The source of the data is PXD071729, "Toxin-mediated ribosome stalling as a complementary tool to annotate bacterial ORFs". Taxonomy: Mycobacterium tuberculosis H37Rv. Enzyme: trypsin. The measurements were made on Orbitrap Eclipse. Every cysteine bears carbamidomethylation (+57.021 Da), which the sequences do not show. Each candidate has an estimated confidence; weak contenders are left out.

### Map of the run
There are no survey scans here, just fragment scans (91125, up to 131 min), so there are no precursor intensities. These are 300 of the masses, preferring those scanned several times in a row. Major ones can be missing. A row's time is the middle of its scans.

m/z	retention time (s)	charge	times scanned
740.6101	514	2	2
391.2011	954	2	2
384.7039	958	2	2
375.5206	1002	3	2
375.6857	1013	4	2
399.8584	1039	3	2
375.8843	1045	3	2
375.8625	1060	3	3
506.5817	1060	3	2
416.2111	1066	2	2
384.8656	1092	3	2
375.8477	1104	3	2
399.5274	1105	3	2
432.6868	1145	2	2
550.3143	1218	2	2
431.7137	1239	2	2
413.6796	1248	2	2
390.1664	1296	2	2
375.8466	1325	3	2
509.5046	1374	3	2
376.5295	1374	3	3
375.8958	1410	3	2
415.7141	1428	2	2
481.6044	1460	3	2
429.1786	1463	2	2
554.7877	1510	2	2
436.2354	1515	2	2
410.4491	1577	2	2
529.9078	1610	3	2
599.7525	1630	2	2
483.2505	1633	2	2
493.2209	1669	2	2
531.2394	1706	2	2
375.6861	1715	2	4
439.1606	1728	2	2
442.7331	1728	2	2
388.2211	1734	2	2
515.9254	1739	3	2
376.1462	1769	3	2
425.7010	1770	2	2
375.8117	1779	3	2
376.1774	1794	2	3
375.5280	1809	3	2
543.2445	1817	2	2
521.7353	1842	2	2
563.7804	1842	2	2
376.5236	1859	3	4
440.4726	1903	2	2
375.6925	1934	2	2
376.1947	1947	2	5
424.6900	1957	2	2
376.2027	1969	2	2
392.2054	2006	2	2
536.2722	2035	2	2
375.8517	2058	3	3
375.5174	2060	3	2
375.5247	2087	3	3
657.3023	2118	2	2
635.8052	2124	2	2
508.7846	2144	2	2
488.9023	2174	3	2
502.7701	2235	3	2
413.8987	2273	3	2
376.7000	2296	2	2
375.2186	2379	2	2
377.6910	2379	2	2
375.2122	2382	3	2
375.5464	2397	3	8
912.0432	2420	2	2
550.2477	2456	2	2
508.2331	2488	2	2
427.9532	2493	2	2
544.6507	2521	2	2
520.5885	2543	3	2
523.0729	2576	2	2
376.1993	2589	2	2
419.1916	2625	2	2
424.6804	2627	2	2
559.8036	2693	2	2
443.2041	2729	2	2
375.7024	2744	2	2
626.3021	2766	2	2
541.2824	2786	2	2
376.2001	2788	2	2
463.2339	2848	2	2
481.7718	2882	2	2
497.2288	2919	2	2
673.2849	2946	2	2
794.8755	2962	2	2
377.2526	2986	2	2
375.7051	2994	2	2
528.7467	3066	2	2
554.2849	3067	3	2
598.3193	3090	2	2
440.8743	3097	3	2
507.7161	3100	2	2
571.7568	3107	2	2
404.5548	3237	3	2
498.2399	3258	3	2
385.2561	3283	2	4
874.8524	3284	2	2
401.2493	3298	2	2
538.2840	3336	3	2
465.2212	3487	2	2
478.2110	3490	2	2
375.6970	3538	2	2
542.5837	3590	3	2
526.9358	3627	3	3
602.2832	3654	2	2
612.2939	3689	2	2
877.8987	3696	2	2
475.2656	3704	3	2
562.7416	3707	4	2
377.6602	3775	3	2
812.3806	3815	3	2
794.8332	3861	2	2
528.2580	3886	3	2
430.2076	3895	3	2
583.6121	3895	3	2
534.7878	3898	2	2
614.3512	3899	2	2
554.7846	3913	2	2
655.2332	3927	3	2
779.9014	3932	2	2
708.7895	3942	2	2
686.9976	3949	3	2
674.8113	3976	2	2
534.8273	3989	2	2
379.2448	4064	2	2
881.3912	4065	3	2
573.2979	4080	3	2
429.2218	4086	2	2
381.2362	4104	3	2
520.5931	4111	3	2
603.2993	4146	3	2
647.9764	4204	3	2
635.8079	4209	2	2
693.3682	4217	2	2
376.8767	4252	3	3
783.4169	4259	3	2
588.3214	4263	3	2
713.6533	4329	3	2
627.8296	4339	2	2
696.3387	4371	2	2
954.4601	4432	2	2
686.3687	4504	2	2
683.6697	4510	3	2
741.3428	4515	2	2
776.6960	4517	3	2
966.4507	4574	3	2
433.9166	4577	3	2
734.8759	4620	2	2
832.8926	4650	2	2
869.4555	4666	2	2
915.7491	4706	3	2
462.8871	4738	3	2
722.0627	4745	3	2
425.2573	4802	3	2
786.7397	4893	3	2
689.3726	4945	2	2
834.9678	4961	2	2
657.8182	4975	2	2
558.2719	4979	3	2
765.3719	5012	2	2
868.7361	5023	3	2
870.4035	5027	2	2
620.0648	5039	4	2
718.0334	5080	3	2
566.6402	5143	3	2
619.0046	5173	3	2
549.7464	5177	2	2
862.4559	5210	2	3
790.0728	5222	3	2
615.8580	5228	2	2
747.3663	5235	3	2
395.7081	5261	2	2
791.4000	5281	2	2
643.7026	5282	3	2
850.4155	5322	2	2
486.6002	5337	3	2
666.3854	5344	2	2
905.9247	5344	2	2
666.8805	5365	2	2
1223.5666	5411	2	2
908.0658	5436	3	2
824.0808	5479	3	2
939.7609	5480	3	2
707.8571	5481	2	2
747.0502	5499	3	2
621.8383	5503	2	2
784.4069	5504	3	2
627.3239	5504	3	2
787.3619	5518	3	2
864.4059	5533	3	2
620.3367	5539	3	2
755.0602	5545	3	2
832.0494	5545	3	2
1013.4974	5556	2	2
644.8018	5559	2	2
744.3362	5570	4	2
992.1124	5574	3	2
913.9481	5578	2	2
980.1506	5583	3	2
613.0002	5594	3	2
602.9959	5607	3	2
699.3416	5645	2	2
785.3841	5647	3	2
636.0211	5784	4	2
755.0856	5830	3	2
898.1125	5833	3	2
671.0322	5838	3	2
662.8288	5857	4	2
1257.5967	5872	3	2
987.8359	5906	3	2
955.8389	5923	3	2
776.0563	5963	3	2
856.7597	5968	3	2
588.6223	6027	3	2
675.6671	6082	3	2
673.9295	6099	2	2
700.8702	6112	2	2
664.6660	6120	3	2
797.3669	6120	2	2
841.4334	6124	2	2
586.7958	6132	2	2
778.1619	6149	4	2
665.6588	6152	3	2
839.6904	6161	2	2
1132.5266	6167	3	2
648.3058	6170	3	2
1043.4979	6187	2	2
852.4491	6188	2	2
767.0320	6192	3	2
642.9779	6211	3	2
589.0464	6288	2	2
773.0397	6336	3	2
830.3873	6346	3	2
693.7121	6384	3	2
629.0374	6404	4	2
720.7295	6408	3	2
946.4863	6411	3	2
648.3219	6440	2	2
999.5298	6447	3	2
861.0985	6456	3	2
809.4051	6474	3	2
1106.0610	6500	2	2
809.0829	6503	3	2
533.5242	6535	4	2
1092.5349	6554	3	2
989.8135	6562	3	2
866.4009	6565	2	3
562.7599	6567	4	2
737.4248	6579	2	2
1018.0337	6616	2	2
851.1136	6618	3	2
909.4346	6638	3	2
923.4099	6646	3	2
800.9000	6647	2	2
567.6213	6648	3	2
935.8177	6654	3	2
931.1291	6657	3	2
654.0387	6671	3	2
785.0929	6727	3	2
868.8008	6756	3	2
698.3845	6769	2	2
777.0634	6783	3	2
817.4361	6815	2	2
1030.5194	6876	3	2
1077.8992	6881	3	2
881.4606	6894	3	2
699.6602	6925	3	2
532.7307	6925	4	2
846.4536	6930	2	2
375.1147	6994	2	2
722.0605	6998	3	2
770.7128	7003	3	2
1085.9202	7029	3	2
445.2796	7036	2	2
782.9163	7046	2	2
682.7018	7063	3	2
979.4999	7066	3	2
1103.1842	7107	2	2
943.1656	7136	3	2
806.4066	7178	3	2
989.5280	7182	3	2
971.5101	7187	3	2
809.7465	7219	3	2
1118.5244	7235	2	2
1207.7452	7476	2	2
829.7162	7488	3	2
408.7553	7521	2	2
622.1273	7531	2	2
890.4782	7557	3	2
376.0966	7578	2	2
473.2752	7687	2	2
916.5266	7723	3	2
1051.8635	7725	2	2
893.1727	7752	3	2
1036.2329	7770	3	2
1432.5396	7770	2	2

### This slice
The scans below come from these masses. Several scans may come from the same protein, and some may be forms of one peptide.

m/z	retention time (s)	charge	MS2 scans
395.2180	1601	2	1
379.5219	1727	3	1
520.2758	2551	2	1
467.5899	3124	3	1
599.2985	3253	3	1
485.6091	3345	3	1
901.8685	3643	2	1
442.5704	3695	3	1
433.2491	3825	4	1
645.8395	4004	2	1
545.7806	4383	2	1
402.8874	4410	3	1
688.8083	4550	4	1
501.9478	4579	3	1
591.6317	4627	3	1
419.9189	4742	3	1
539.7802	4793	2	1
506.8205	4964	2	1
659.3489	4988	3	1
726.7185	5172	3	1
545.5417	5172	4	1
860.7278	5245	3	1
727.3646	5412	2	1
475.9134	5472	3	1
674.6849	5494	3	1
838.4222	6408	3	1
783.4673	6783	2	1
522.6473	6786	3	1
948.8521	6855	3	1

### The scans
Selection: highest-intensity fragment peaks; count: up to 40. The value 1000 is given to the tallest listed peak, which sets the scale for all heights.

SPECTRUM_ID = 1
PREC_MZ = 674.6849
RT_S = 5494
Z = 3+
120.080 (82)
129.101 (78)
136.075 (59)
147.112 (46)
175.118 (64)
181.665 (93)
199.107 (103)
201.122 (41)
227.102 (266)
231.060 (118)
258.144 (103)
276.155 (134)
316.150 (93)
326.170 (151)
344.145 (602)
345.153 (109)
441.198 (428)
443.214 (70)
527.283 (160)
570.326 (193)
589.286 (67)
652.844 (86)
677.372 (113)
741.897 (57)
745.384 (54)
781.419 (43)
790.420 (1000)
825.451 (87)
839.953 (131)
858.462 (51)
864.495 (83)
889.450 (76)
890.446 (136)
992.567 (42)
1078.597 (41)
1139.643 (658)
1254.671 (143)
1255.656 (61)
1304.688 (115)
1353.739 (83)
Peak assignments: 147.112 -> y1+; 276.155 -> y2+; 589.286 -> y5+; 745.384 -> y6+; 858.462 -> y7+; 1139.643 -> y10+; 570.326 -> y10++; 1254.671 -> y11+; 1353.739 -> y12+; 677.372 -> y12++; 741.897 -> y13++; 790.420 -> y14++; 839.953 -> y15++; 231.060 -> b2+; 344.145 -> b3+; 443.214 -> b4+; 129.101 -> y1-H2O+; 258.144 -> y2-H2O+; 781.419 -> y14-H2O++; 316.150 -> a3+; 199.107 -> internal PT; 227.102 -> internal PE; 326.170 -> internal VPE; 441.198 -> internal PEVD
Proposed sequence: DDIVPEVDPALLRPTDEK - almost certain, 99%
Source protein: Possible GDP-mannose 4,6-dehydratase Gca (GDP-D-mannose dehydratase) (gca, O53634)

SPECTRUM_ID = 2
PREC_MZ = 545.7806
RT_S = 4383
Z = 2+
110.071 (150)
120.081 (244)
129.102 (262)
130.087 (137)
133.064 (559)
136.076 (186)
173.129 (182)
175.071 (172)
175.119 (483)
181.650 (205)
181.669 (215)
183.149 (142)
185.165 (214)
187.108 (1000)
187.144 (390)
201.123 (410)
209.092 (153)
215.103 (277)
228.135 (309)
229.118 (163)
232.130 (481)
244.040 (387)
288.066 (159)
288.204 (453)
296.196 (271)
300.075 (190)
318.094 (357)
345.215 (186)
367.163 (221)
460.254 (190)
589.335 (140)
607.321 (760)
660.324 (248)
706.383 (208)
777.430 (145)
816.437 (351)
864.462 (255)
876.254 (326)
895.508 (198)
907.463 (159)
Peak assignments: 175.119 -> y1+; 288.204 -> y2+; 460.254 -> y4+; 607.321 -> y5+; 706.383 -> y6+; 777.430 -> y7+; 864.462 -> y8+; 209.092 -> b2-H2O+; 367.163 -> b4-H2O+; 120.081 -> immonium F
Proposed sequence: EPSAVFGDLR - almost certain, 99%
Source protein: Uncharacterized glycosyltransferase Rv1514c (Rv1514c, P9WMX9)

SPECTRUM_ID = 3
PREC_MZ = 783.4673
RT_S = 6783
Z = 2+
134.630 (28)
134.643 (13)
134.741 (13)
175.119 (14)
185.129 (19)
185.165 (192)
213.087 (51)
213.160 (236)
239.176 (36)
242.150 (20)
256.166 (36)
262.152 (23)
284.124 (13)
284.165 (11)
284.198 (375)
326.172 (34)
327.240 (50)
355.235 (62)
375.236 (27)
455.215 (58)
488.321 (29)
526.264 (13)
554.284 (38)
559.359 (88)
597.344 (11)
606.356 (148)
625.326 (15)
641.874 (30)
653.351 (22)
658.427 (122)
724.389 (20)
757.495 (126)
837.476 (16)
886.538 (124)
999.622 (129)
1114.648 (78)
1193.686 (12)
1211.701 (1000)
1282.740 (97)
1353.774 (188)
Peak assignments: 175.119 -> y1+; 262.152 -> y2+; 375.236 -> y3+; 488.321 -> y4+; 559.359 -> y5+; 658.427 -> y6+; 757.495 -> y7+; 886.538 -> y8+; 999.622 -> y9+; 1114.648 -> y10+; 1211.701 -> y11+; 606.356 -> y11++; 1282.740 -> y12+; 641.874 -> y12++; 1353.774 -> y13+; 213.160 -> b2+; 284.198 -> b3+; 355.235 -> b4+; 1193.686 -> y11-H2O+; 597.344 -> y11-H2O++; 185.165 -> a2+; 327.240 -> a4+; 185.129 -> internal LA; 213.087 -> internal PD; 256.166 -> internal LAA; 284.124 -> internal APD; 326.172 -> internal PDL; 455.215 -> internal PDLE; 554.284 -> internal PDLEV; 653.351 -> internal PDLEVV
Proposed sequence: VLAAPDLEVVALLSR - almost certain, 99%
Source protein: ESX-5 secretion-associated protein EspG5 (espG5, O53943)

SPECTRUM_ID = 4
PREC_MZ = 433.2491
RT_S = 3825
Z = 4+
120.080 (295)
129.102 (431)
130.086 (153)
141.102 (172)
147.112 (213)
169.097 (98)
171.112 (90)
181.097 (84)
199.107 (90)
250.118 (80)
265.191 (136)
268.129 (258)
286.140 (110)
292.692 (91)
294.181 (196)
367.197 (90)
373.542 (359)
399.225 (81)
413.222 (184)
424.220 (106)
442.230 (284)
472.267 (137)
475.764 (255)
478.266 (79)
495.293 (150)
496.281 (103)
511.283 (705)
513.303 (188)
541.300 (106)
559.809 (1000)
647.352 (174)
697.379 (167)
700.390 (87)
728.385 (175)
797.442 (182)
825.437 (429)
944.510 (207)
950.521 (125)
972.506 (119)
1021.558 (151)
Peak assignments: 147.112 -> y1+; 294.181 -> y2+; 647.352 -> y6+; 950.521 -> y8+; 475.764 -> y8++; 1021.558 -> y9+; 511.283 -> y9++; 559.809 -> y10++; 373.542 -> y10+++; 513.303 -> b5+; 129.102 -> y1-H2O+; 130.086 -> y1-NH3+; 495.293 -> b5-H2O+; 496.281 -> b5-NH3+; 141.102 -> internal PA-CO; 169.097 -> internal PA; 171.112 -> internal PT-CO; 181.097 -> internal PT-H2O; 199.107 -> internal PT; 268.129 -> internal PTS-H2O; 286.140 -> internal PTS; 472.267 -> internal PAFR; 120.080 -> immonium F
Proposed sequence: VKPTSVPAFRPGAQFK - highly likely, 90%
Source protein: DNA-binding protein HupB (hupB, P9WMK7)

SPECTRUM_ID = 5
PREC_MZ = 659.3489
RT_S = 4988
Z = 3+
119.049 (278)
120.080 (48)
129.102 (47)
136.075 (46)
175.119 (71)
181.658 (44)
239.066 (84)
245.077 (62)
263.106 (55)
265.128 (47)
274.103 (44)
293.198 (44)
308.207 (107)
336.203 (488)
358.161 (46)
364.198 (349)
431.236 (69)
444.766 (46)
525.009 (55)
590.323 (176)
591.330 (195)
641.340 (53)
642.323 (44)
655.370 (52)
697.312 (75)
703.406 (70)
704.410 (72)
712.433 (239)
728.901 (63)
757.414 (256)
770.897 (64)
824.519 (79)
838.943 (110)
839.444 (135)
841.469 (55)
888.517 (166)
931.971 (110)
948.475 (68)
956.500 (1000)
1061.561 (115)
Peak assignments: -
Proposed sequence: no confident match

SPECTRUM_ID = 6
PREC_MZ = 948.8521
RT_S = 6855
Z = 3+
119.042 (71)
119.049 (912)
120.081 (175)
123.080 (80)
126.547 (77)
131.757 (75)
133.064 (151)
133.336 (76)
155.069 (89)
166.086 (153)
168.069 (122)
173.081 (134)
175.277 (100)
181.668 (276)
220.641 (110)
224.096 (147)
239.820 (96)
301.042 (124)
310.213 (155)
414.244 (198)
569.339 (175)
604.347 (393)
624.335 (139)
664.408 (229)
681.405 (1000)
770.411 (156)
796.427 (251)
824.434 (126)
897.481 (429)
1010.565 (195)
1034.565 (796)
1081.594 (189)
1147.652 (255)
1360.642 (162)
Peak assignments: 414.244 -> y4+; 681.405 -> y7+; 796.427 -> y8+; 897.481 -> y9+; 1010.565 -> y10+; 1081.594 -> y11+; 569.339 -> b6+; 664.408 -> b7-H2O+; 310.213 -> internal PVL
Proposed sequence: SATPVLLPDVVAAAPGMTAALTDPVAPAAR isolated at M+1 - about even, 60%
Source protein: Lipoprotein LpqS (lpqS, O53859), if the peptide is right

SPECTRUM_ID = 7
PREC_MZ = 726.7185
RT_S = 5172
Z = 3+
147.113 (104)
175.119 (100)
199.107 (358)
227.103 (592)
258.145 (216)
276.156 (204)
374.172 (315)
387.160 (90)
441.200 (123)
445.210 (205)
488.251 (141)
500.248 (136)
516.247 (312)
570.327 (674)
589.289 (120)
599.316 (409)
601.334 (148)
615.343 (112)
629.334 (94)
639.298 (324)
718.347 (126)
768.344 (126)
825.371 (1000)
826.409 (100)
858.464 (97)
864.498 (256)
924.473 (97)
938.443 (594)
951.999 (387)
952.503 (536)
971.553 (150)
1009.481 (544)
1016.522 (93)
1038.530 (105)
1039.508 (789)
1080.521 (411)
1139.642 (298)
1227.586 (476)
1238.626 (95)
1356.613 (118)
Relative to scan 1, the neutral mass is about 156.10 Da heavier. Shared peaks include scan 1's y1+, y2+, y5+, y7+, y10+ and y10++. Shifted by that mass: scan 1's b2+ to 387.160 (b3+ here), b3+ to 500.248 (b4+ here), b4+ to 599.316 (b5+ here).
Peak assignments: 147.113 -> y1+; 276.156 -> y2+; 589.289 -> y5+; 858.464 -> y7+; 971.553 -> y8+; 1139.642 -> y10+; 570.327 -> y10++; 387.160 -> b3+; 500.248 -> b4+; 599.316 -> b5+; 924.473 -> b8+; 1039.508 -> b9+; 951.999 -> b17++; 1016.522 -> b18++; 258.145 -> y2-H2O+; 441.200 -> internal PEVD; 952.503 -> b17++ isotope
Proposed sequence: RDDIVPEVDPALLRPTDEK - almost certain, 99%
Source protein: Possible GDP-mannose 4,6-dehydratase Gca (GDP-D-mannose dehydratase) (gca, O53634)

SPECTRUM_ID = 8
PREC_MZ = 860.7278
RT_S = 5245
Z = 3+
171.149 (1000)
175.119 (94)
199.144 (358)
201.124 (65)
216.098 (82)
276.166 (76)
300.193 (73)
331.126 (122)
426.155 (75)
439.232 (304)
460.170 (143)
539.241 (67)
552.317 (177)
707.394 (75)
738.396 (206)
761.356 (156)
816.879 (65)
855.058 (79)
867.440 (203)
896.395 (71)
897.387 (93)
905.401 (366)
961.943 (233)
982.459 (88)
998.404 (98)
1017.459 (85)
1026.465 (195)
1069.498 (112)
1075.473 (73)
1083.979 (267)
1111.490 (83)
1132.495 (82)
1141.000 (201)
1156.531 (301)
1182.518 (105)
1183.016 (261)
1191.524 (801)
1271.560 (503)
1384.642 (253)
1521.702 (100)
Peak assignments: 175.119 -> y1+; 276.166 -> y2+; 439.232 -> y3+; 552.317 -> y4+; 738.396 -> y5+; 867.440 -> y6+; 982.459 -> y7+; 1069.498 -> y8+; 1156.531 -> y9+; 1271.560 -> y10+; 1384.642 -> y11+; 1521.702 -> y12+; 761.356 -> y12++; 905.401 -> y14++; 961.943 -> y15++; 1026.465 -> y16++; 1083.979 -> y17++; 1141.000 -> y18++; 1191.524 -> y19++; 199.144 -> b2+; 300.193 -> b3+; 816.879 -> y13-NH3++; 896.395 -> y14-H2O++; 1017.459 -> y16-H2O++; 1075.473 -> y17-NH3++; 1132.495 -> y18-NH3++; 1182.518 -> y19-H2O++; 1183.016 -> y19-NH3++; 171.149 -> a2+; 855.058 -> p-NH3+++; 201.124 -> internal VT; 216.098 -> internal TN; 331.126 -> internal TND; 426.155 -> internal CQH; 460.170 -> internal TNDE; 539.241 -> internal ICQH
Proposed sequence: VVTNDEICQHIDSSDEWIYTR - almost certain, 99%
Source protein: Mycobacterial beta-ketoacyl-[acyl-carrier-protein] synthase III (fabH, P9WNG3)

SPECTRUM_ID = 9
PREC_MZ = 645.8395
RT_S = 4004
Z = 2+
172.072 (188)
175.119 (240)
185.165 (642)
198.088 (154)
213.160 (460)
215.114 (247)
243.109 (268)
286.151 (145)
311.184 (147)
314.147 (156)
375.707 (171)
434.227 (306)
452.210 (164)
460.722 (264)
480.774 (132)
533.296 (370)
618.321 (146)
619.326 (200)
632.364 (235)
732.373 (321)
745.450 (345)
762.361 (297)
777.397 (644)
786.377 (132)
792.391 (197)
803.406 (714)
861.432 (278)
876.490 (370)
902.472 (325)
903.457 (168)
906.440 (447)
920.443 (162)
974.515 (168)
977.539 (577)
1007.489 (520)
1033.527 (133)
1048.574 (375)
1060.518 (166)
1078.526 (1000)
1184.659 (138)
Peak assignments: 434.227 -> y4+; 533.296 -> y5+; 632.364 -> y6+; 745.450 -> y7+; 876.490 -> y8+; 977.539 -> y9+; 1048.574 -> y10+; 172.072 -> b3+; 243.109 -> b4+; 314.147 -> b5+; 215.114 -> a4+; 286.151 -> a5+
Proposed sequence: GGGAATMLVVGTEK - almost certain, 99%
Source protein: Mycobacterial beta-ketoacyl-[acyl-carrier-protein] synthase III (fabH, P9WNG3)
Probably mixed in: NQANHVQQLVANSENLR, charge 3, m/z 645.66; its peaks: 175.119 -> y1+; 618.321 -> y5+; 803.406 -> y7+; 902.472 -> y8+; 920.443 -> b8+; 1033.527 -> b9+

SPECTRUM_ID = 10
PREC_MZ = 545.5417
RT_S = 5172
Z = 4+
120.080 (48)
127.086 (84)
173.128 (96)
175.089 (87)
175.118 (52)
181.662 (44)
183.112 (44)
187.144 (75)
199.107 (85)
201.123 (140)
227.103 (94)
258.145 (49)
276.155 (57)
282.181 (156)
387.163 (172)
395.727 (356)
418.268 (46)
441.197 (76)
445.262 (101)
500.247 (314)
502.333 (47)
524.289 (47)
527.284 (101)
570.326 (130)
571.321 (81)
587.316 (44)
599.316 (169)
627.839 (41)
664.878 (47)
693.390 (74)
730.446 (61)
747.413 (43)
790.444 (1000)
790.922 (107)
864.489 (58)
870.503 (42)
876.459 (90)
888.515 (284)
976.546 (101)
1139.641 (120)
Peak assignments: 276.155 -> y2+; 1139.641 -> y10+; 570.326 -> y10++; 627.839 -> y11++; 527.284 -> y14+++; 387.163 -> b3+; 500.247 -> b4+; 599.316 -> b5+; 258.145 -> y2-H2O+; 571.321 -> a5+; 282.181 -> internal PAL; 441.197 -> internal PEVD
Proposed sequence: RDDIVPEVDPALLRPTDEK isolated at M+1 - highly likely, 90%
Source protein: Possible GDP-mannose 4,6-dehydratase Gca (GDP-D-mannose dehydratase) (gca, O53634)

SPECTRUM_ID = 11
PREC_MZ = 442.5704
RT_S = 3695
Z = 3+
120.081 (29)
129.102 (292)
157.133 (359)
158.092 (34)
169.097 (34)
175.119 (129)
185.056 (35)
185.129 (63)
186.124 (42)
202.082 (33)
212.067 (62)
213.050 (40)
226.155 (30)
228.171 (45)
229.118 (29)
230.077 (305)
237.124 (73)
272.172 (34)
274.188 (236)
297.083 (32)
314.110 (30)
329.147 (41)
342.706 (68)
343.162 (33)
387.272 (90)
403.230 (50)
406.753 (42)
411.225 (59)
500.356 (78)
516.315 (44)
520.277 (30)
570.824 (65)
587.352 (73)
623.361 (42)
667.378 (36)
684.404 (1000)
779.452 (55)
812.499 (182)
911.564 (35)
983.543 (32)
Peak assignments: 175.119 -> y1+; 272.172 -> y2+; 623.361 -> y5+; 779.452 -> y7+; 983.543 -> y9+; 343.162 -> b4+; 158.092 -> y1-NH3+; 120.081 -> immonium F
Proposed sequence: TSGPGFGVTIHPR - highly likely, 90%
Source protein: Phage Gp37Gp68 family protein (Rv2734, I6YA42)
Probably mixed in: ALDNVKPALEVR, charge 3, m/z 442.26; its peaks: 185.129 -> b2+; 274.188 -> y2+; 403.230 -> y3+; 516.315 -> y4+; 587.352 -> y5+; 684.404 -> y6+; 812.499 -> y7+; 911.564 -> y8+

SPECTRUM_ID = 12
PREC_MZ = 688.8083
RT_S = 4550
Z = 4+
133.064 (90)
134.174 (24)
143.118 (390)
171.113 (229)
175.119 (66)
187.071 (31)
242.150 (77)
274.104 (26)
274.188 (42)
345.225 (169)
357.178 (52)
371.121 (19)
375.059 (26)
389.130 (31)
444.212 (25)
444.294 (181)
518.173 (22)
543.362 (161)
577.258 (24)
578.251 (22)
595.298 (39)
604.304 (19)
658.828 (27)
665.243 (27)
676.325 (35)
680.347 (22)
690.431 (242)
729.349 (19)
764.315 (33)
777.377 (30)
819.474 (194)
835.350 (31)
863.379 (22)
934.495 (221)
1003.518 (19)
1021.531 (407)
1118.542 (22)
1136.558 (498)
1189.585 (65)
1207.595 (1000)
Peak assignments: 175.119 -> y1+; 777.377 -> y7+; 577.258 -> b4+; 676.325 -> b5+
Proposed sequence: CRPYVSTDSNDWLNEHPGM(ox)AVMR isolated at M+1 - less likely, 35%; alternatively CRPYVSTDSNDWLNEHPGMAVM(ox)R isolated at M+1 - less likely, 25%
Source protein: ESX-5 secretion-associated protein EspG5 (espG5, O53943), if the peptide is right

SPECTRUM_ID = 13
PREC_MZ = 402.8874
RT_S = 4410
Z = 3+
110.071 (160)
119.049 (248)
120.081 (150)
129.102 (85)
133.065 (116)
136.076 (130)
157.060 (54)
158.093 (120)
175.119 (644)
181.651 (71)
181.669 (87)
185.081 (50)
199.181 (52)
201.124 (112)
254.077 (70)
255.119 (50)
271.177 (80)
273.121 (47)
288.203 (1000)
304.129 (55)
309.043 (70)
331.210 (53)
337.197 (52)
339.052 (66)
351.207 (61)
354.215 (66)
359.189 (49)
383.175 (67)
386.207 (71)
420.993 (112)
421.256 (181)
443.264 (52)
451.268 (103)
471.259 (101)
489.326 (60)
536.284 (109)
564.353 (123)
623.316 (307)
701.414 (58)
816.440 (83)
Peak assignments: 175.119 -> y1+; 421.256 -> y3+; 536.284 -> y4+; 623.316 -> y5+; 471.259 -> b5+; 158.093 -> y1-NH3+; 443.264 -> a5+; 120.081 -> immonium F
Proposed sequence: KVGDALSDFVR - almost certain, 99%
Source protein: Possible GDP-mannose 4,6-dehydratase Gca (GDP-D-mannose dehydratase) (gca, O53634)

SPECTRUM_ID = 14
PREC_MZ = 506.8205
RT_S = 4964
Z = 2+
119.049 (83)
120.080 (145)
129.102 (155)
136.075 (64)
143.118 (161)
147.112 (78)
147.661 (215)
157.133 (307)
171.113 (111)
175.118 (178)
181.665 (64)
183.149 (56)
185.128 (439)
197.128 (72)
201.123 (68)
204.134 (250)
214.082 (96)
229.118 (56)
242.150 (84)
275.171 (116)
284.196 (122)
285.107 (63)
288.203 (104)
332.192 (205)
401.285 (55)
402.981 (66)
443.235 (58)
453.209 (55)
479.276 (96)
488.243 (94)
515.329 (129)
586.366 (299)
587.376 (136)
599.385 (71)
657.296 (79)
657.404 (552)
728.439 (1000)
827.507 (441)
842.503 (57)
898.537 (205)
Peak assignments: -
Proposed sequence: none found
Some peaks fit a peptide that may have been co-isolated: LAVAAANLLR, charge 2, m/z 506.32; its peaks: 175.118 -> y1+; 185.128 -> b2+; 284.196 -> b3+; 288.203 -> y2+; 401.285 -> y3+; 515.329 -> y4+; 586.366 -> y5+; 657.404 -> y6+; 728.439 -> y7+; 827.507 -> y8+

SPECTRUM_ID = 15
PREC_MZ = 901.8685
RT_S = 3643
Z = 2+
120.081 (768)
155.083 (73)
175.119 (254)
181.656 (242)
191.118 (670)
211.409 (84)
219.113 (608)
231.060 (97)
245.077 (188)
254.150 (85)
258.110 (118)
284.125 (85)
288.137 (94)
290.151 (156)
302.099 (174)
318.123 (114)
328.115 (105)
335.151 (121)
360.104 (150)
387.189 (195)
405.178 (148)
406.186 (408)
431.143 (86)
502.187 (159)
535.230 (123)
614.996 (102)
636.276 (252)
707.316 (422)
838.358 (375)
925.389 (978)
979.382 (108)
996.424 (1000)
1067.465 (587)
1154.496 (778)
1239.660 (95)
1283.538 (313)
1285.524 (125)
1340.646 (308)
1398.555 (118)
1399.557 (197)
Peak assignments: 175.119 -> y1+; 335.151 -> y2+; 406.186 -> y3+; 535.230 -> y4+; 636.276 -> y5+; 707.316 -> y6+; 838.358 -> y7+; 925.389 -> y8+; 996.424 -> y9+; 1067.465 -> y10+; 1154.496 -> y11+; 1283.538 -> y12+; 1398.555 -> y13+; 219.113 -> b2+; 290.151 -> b3+; 405.178 -> b4+; 318.123 -> y2-NH3+; 191.118 -> a2+; 231.060 -> internal DD; 245.077 -> internal DE; 258.110 -> internal AAD; 302.099 -> internal ADD; 360.104 -> internal DDE; 431.143 -> internal ADDE; 120.081 -> immonium F; 1399.557 -> y13+ isotope
Proposed sequence: FAADDESAASMATEACR - almost certain, 99%
Source protein: Mycobacterial beta-ketoacyl-[acyl-carrier-protein] synthase III (fabH, P9WNG3)

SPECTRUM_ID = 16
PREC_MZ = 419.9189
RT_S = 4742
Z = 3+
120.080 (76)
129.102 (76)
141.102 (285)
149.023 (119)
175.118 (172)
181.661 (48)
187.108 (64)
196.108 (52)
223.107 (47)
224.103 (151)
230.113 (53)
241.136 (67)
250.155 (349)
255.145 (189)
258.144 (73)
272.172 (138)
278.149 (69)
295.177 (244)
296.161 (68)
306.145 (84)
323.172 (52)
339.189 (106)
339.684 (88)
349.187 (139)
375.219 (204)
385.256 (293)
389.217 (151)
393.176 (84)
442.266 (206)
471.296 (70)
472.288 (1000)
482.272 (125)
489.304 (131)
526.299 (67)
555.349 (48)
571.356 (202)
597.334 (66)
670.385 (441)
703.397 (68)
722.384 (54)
Peak assignments: 489.304 -> y4+; 703.397 -> y6+; 442.266 -> b4+; 555.349 -> b5+; 670.385 -> b6+; 129.102 -> y1-H2O+; 258.144 -> y2-NH3+; 471.296 -> y4-H2O+
Proposed sequence: KAELIDVLTQK - more likely than not, 80%
Source protein: DNA-binding protein HupB (hupB, P9WMK7), if the peptide is right

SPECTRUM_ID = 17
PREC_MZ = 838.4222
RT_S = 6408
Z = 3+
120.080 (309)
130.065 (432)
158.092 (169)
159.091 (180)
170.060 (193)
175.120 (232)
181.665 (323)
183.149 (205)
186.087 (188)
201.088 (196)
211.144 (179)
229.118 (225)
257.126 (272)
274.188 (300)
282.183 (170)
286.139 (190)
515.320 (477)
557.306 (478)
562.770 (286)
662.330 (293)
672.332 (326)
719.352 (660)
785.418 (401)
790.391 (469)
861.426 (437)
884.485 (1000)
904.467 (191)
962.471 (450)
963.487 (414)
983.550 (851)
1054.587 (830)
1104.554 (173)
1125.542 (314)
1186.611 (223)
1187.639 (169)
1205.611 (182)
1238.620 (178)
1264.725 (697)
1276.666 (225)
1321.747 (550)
Peak assignments: -
Proposed sequence: unidentified
Some peaks fit a peptide that may have been co-isolated: THDVNSTLQQIAELTAAGCDIVR, charge 3, m/z 838.09; its peaks: 175.120 -> y1+; 274.188 -> y2+; 662.330 -> y5+; 719.352 -> y6+; 790.391 -> y7+; 861.426 -> y8+; 962.471 -> y9+

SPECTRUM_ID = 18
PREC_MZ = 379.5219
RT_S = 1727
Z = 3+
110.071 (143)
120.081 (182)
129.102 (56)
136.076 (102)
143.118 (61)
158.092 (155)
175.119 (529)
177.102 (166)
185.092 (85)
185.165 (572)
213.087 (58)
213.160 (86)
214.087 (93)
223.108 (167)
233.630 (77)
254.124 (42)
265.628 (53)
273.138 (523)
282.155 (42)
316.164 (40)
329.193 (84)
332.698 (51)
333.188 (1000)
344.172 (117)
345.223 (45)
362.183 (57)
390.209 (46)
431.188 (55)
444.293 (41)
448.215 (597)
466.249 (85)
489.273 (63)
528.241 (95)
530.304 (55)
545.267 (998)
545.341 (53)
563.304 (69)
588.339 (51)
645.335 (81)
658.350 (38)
Peak assignments: 175.119 -> y1+; 345.223 -> y3+; 444.293 -> y4+; 545.341 -> y5+; 158.092 -> y1-NH3+; 332.698 -> y6-H2O++; 333.188 -> y6-NH3++; 223.108 -> a2+; 110.071 -> immonium H; 136.076 -> immonium Y
Proposed sequence: SYGM(ox)HTVVAR - highly likely, 90%
Source protein: Possible GDP-mannose 4,6-dehydratase Gca (GDP-D-mannose dehydratase) (gca, O53634)

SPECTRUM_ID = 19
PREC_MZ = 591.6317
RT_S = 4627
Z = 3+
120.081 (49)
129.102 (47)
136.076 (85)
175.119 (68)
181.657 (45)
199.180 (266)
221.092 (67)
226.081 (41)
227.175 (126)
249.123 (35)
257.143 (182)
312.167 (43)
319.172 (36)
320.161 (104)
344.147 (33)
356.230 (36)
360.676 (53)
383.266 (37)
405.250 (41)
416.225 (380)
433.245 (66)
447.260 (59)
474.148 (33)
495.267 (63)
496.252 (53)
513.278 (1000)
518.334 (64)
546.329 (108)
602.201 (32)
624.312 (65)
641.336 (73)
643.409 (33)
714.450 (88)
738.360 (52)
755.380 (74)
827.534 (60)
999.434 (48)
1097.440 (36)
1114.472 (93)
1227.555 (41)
Peak assignments: 175.119 -> y1+; 319.172 -> y3+; 416.225 -> y4+; 513.278 -> y5+; 257.143 -> y5++; 641.336 -> y6+; 755.380 -> y7+; 1114.472 -> y10+; 1227.555 -> y11+; 227.175 -> b2+; 447.260 -> b4+; 546.329 -> b5+; 495.267 -> y5-H2O+; 496.252 -> y5-NH3+; 624.312 -> y6-NH3+; 312.167 -> y6-H2O++; 738.360 -> y7-NH3+; 1097.440 -> y10-NH3+; 199.180 -> a2+; 518.334 -> a5+; 221.092 -> internal YG; 320.161 -> internal YGV; 344.147 -> internal IDD; 433.245 -> internal LYGV; 474.148 -> internal DDEN; 136.076 -> immonium Y
Proposed sequence: LLYGVIDDENQPPGSR - almost certain, 99%
Source protein: ESX-5 secretion-associated protein EspG5 (espG5, O53943)

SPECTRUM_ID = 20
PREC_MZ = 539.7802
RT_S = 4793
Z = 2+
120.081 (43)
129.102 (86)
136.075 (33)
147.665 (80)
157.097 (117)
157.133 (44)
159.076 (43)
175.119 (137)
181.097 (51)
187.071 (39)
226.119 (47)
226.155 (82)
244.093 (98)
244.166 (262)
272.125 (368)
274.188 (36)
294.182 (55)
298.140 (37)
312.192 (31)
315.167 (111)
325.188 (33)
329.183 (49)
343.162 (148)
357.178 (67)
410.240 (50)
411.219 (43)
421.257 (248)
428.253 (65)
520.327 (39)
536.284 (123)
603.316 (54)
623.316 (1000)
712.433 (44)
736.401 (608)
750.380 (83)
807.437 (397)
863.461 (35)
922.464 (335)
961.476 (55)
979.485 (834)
Against scan 13, this peptide measures about 128.09 Da lighter. Shared peaks include that scan's y1+, y3+, y4+ and y5+. Shifted by that mass: that scan's b5+ to 343.162 (b4+ here).
Peak assignments: 175.119 -> y1+; 274.188 -> y2+; 421.257 -> y3+; 536.284 -> y4+; 623.316 -> y5+; 736.401 -> y6+; 807.437 -> y7+; 922.464 -> y8+; 979.485 -> y9+; 157.097 -> b2+; 272.125 -> b3+; 343.162 -> b4+; 961.476 -> y9-H2O+; 129.102 -> a2+; 315.167 -> a4+; 159.076 -> internal DA-CO; 187.071 -> internal DA; 244.093 -> internal GDA; 357.178 -> internal GDAL; 120.081 -> immonium F
Proposed sequence: VGDALSDFVR - almost certain, 99%
Source protein: Possible GDP-mannose 4,6-dehydratase Gca (GDP-D-mannose dehydratase) (gca, O53634)

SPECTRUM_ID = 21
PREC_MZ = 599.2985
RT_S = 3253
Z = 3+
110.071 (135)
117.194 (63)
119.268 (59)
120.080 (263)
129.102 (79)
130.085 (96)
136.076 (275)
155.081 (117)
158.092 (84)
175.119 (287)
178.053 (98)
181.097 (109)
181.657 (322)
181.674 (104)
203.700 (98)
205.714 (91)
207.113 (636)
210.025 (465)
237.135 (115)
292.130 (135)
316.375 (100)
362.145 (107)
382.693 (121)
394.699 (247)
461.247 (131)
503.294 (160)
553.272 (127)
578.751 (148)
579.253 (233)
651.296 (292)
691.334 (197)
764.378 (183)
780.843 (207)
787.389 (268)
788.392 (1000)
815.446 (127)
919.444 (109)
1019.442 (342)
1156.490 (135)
Peak assignments: 175.119 -> y1+; 461.247 -> y4+; 691.334 -> y6+; 788.392 -> y7+; 394.699 -> y7++; 237.135 -> b2+; 651.296 -> b6+; 764.378 -> b7+; 382.693 -> b7++; 158.092 -> y1-NH3+; 110.071 -> immonium H
Proposed sequence: VHADPMLATAPTESAQR isolated at M+1 - highly likely, 90%
Source protein: Phage Gp37Gp68 family protein (Rv2734, I6YA42)

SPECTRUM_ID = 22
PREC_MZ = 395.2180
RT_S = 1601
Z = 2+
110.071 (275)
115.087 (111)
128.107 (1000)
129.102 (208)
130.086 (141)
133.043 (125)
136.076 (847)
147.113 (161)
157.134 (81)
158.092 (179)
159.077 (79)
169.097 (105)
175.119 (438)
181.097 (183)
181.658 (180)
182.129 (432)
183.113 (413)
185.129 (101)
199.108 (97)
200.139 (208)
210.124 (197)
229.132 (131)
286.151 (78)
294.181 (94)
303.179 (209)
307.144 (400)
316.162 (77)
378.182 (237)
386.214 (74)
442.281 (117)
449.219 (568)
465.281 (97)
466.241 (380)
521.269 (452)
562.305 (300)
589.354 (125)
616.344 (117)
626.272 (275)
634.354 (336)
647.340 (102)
Peak assignments: 147.113 -> y1+; 307.144 -> y2+; 378.182 -> y3+; 449.219 -> y4+; 562.305 -> y5+; 129.102 -> y1-H2O+; 130.086 -> y1-NH3+; 210.124 -> b2-H2O+; 465.281 -> b5-H2O+; 200.139 -> a2+; 386.214 -> p-H2O++; 133.043 -> immonium C(cam)
Proposed sequence: QVIAACK - almost certain, 99%
Source protein: Possible GDP-mannose 4,6-dehydratase Gca (GDP-D-mannose dehydratase) (gca, O53634)

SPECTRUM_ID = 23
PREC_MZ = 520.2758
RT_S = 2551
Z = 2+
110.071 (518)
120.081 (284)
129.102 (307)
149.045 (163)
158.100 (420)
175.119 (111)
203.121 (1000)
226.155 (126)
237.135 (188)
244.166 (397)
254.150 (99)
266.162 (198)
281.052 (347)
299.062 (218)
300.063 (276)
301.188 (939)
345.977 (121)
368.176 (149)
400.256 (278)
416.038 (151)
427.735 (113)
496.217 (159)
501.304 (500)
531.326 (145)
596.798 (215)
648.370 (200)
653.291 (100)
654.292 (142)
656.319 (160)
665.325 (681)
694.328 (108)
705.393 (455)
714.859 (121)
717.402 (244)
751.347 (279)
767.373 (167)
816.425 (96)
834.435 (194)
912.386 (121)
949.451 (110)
Peak assignments: 175.119 -> y1+; 531.326 -> y5+; 266.162 -> y5++; 717.402 -> y6+; 427.735 -> y7++; 110.071 -> immonium H
Proposed sequence: GQHWVSAVR - highly likely, 90%
Source protein: ESX-5 secretion-associated protein EspG5 (espG5, O53943)

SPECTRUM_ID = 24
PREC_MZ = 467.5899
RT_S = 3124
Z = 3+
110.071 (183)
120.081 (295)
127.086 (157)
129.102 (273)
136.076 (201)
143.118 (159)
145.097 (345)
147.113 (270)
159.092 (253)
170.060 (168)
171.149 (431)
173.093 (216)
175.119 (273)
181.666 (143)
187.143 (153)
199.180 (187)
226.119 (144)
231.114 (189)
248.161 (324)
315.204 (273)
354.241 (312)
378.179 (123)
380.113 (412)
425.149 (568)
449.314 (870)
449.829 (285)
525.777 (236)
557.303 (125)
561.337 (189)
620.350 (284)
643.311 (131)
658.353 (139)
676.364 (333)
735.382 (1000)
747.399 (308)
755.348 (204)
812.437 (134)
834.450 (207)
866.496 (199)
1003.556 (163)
Peak assignments: 147.113 -> y1+; 248.161 -> y2+; 866.496 -> y7+; 1003.556 -> y8+; 173.093 -> b2+; 129.102 -> y1-H2O+; 557.303 -> y9-H2O++; 145.097 -> a2+; 110.071 -> immonium H; 136.076 -> immonium Y
Proposed sequence: ATPQHTYQILTK - highly likely, 90%
Source protein: Phage Gp37Gp68 family protein (Rv2734, I6YA42)

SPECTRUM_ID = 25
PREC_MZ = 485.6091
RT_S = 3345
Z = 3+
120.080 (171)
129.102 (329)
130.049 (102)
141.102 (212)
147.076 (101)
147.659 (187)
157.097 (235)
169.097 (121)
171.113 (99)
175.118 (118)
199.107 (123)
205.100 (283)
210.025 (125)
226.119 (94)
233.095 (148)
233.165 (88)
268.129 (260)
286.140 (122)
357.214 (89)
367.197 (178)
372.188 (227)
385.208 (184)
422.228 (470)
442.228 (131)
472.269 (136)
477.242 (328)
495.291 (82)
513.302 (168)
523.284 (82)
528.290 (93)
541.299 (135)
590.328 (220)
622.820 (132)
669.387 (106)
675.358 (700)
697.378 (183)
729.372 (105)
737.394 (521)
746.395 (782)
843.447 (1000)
Compared with scan 4, the neutral mass is about 275.16 Da lighter. The peaks in common include scan 4's b5+. Moved by the same mass, divided by the ion's charge: that scan's y6+ to 372.188 (y4+ here), y8+ to 675.358 (y6+ here), y9+ to 746.395 (y7+ here), y10++ to 422.228 (y8++ here).
Peak assignments: 147.076 -> y1+; 372.188 -> y4+; 528.290 -> y5+; 675.358 -> y6+; 746.395 -> y7+; 843.447 -> y8+; 422.228 -> y8++; 513.302 -> b5+; 130.049 -> y1-NH3+; 729.372 -> y7-NH3+; 495.291 -> b5-H2O+; 141.102 -> internal PA-CO; 169.097 -> internal PA; 171.113 -> internal PT-CO; 199.107 -> internal PT; 226.119 -> internal PGA; 268.129 -> internal PTS-H2O; 286.140 -> internal PTS; 385.208 -> internal PTSV; 472.269 -> internal PAFR; 120.080 -> immonium F
Proposed sequence: VKPTSVPAFRPGAQ - almost certain, 99%
Source protein: DNA-binding protein HupB (hupB, P9WMK7)

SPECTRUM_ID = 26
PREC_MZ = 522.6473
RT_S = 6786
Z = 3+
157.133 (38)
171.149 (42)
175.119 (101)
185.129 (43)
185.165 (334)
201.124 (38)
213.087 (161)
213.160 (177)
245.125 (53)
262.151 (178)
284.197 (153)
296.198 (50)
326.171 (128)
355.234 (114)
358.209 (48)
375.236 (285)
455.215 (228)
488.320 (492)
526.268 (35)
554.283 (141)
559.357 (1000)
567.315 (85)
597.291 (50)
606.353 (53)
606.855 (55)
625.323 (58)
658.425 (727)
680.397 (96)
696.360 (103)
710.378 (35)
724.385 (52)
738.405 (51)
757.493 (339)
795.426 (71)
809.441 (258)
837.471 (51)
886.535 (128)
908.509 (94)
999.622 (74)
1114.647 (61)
The same neutral mass as scan 3, in a different charge state and at about the same time. Shared peaks include that scan's y4+, y5+, y6+, y7+, y8+, y9+, y10+ and y11++.
Peak assignments: 175.119 -> y1+; 262.151 -> y2+; 375.236 -> y3+; 488.320 -> y4+; 559.357 -> y5+; 658.425 -> y6+; 757.493 -> y7+; 886.535 -> y8+; 999.622 -> y9+; 1114.647 -> y10+; 606.353 -> y11++; 213.160 -> b2+; 284.197 -> b3+; 355.234 -> b4+; 567.315 -> b6+; 680.397 -> b7+; 809.441 -> b8+; 908.509 -> b9+; 245.125 -> y2-NH3+; 358.209 -> y3-NH3+; 185.165 -> a2+; 157.133 -> internal LA-CO; 185.129 -> internal LA; 201.124 -> internal LS; 213.087 -> internal PD; 326.171 -> internal PDL; 455.215 -> internal PDLE; 554.283 -> internal PDLEV; 606.855 -> y11++ isotope
Proposed sequence: VLAAPDLEVVALLSR - almost certain, 99%
Source protein: ESX-5 secretion-associated protein EspG5 (espG5, O53943)

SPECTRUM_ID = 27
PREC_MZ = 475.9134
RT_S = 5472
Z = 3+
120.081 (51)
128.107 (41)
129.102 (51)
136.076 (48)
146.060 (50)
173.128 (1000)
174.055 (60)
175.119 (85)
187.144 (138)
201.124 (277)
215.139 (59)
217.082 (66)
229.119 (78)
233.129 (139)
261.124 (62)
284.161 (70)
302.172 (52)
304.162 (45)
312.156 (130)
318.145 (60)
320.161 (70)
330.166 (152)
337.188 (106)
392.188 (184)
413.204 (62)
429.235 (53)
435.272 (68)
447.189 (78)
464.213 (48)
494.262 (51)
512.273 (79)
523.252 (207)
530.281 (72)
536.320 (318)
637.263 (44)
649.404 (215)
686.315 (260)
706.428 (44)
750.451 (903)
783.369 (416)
Peak assignments: 337.188 -> y2+; 523.252 -> y4+; 686.315 -> y5+; 783.369 -> y6+; 392.188 -> y6++; 201.124 -> b2+; 429.235 -> b4+; 530.281 -> b5+; 129.102 -> y1-H2O+; 320.161 -> y2-NH3+; 512.273 -> b5-H2O+; 173.128 -> a2+; 187.144 -> internal TL-CO; 215.139 -> internal TL; 217.082 -> internal DT; 229.119 -> internal LD; 233.129 -> internal PY-CO; 261.124 -> internal PY; 312.156 -> internal LDT-H2O; 318.145 -> internal PYG; 330.166 -> internal LDT; 447.189 -> internal PYGE; 637.263 -> internal PYGEW(kyn); 136.076 -> immonium Y
Proposed sequence: TVLDTLPYGEW(kyn)K - highly likely, 90%
Source protein: ESX-5 secretion-associated protein EspG5 (espG5, O53943)

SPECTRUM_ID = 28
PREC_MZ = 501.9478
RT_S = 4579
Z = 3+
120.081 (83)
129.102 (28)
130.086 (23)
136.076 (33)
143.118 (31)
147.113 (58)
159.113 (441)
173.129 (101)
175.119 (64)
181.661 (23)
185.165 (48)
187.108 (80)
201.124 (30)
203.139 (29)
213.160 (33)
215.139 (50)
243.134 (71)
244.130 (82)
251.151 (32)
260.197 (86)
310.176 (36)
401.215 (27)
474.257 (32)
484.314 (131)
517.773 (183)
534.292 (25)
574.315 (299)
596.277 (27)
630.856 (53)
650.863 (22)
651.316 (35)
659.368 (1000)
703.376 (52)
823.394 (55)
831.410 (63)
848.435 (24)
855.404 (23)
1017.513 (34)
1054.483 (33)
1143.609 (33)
Peak assignments: 175.119 -> y1+; 401.215 -> y3+; 848.435 -> y7+; 474.257 -> y8++; 517.773 -> y9++; 574.315 -> y10++; 630.856 -> y11++; 659.368 -> y12++; 187.108 -> b2+; 244.130 -> b3+; 831.410 -> y7-NH3+; 1017.513 -> y9-NH3+; 159.113 -> a2+; 173.129 -> internal LS-CO; 201.124 -> internal LS; 136.076 -> immonium Y
Proposed sequence: SVGLLSVGAYRPER - almost certain, 99%
Source protein: Mycobacterial beta-ketoacyl-[acyl-carrier-protein] synthase III (fabH, P9WNG3)

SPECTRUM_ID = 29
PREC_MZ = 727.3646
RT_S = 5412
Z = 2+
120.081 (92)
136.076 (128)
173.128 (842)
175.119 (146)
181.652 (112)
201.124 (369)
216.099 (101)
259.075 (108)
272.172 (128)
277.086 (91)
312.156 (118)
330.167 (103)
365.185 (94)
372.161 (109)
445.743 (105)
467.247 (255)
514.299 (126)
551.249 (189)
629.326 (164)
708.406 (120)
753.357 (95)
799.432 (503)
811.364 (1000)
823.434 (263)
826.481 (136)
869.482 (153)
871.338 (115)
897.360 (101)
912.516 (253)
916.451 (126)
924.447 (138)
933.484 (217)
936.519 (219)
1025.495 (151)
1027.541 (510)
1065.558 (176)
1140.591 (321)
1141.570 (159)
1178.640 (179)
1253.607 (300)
Relative to scan 27, this peptide measures about 28.00 Da heavier. Shared peaks include that scan's b2+. Shifted by that mass: that scan's y2+ to 365.185, y4+ to 551.249, y6+ to 811.364.
Peak assignments: 365.185 -> y2+; 551.249 -> y4+; 811.364 -> y6+; 924.447 -> y7+; 1025.495 -> y8+; 1253.607 -> y10+; 201.124 -> b2+; 173.128 -> a2+; 312.156 -> internal LDT-H2O; 330.167 -> internal LDT; 136.076 -> immonium Y
Proposed sequence: TVLDTLPYGEW(diox)K - highly likely, 90%
Source protein: ESX-5 secretion-associated protein EspG5 (espG5, O53943)

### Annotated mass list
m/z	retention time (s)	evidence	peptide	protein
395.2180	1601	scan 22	QVIAACK	gca
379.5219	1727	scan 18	SYGM(ox)HTVVAR	gca
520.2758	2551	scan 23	GQHWVSAVR	espG5
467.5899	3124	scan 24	ATPQHTYQILTK	Phage Gp37Gp68 family protein (I6YA42)
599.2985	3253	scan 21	VHADPMLATAPTESAQR isolated at M+1	Phage Gp37Gp68 family protein (I6YA42)
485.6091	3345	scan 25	VKPTSVPAFRPGAQ	hupB
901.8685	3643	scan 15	FAADDESAASMATEACR	fabH
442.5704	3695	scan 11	TSGPGFGVTIHPR	Phage Gp37Gp68 family protein (I6YA42)
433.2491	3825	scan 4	VKPTSVPAFRPGAQFK	hupB
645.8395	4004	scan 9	GGGAATMLVVGTEK	fabH
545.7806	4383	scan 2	EPSAVFGDLR	Rv1514c
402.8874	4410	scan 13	KVGDALSDFVR	gca
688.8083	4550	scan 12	CRPYVSTDSNDWLNEHPGM(ox)AVMR isolated at M+1 (only a guess)	espG5, if the peptide is right
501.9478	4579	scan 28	SVGLLSVGAYRPER	fabH
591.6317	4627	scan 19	LLYGVIDDENQPPGSR	espG5
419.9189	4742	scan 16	KAELIDVLTQK (uncertain)	hupB, if the peptide is right
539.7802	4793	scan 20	VGDALSDFVR	gca
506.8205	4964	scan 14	unknown	-
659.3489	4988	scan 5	unknown	-
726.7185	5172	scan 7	RDDIVPEVDPALLRPTDEK	gca
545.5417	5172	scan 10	RDDIVPEVDPALLRPTDEK isolated at M+1	gca
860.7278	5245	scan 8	VVTNDEICQHIDSSDEWIYTR	fabH
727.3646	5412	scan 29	TVLDTLPYGEW(diox)K	espG5
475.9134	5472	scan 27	TVLDTLPYGEW(kyn)K	espG5
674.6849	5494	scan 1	DDIVPEVDPALLRPTDEK	gca
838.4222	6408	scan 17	unknown	-
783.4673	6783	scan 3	VLAAPDLEVVALLSR	espG5
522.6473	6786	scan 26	VLAAPDLEVVALLSR	espG5
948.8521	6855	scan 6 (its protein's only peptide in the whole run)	SATPVLLPDVVAAAPGMTAALTDPVAPAAR isolated at M+1 (uncertain)	lpqS, if the peptide is right (rests on one peptide)

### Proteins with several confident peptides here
- Scans 1, 7, 10, 13, 18, 20 and 22: 6 peptides of Possible GDP-mannose 4,6-dehydratase Gca (GDP-D-mannose dehydratase) (gca, O53634). These scans cover residues 159-168, 177-187 and 251-276 of its 318 residues.
- Scans 3, 19, 23, 26, 27 and 29: 4 peptides of ESX-5 secretion-associated protein EspG5 (espG5, O53943). These scans cover residues 77-91, 94-109, 124-132 and 284-295 of its 300 residues. Scan 12 may belong here too.
- Scans 4 and 25: 2 peptides of DNA-binding protein HupB (hupB, P9WMK7). These scans cover residues 73-88 of its 216 residues. Scan 16 may belong here too.
- Scans 8, 9, 15 and 28: 4 peptides of Mycobacterial beta-ketoacyl-[acyl-carrier-protein] synthase III (fabH, P9WNG3). These scans cover residues 12-46, 54-70 and 138-151 of its 335 residues.
- Scans 11, 21 and 24: 3 peptides of Phage Gp37Gp68 family protein (Rv2734, I6YA42). These scans cover residues 55-67, 108-119 and 258-274 of its 284 residues.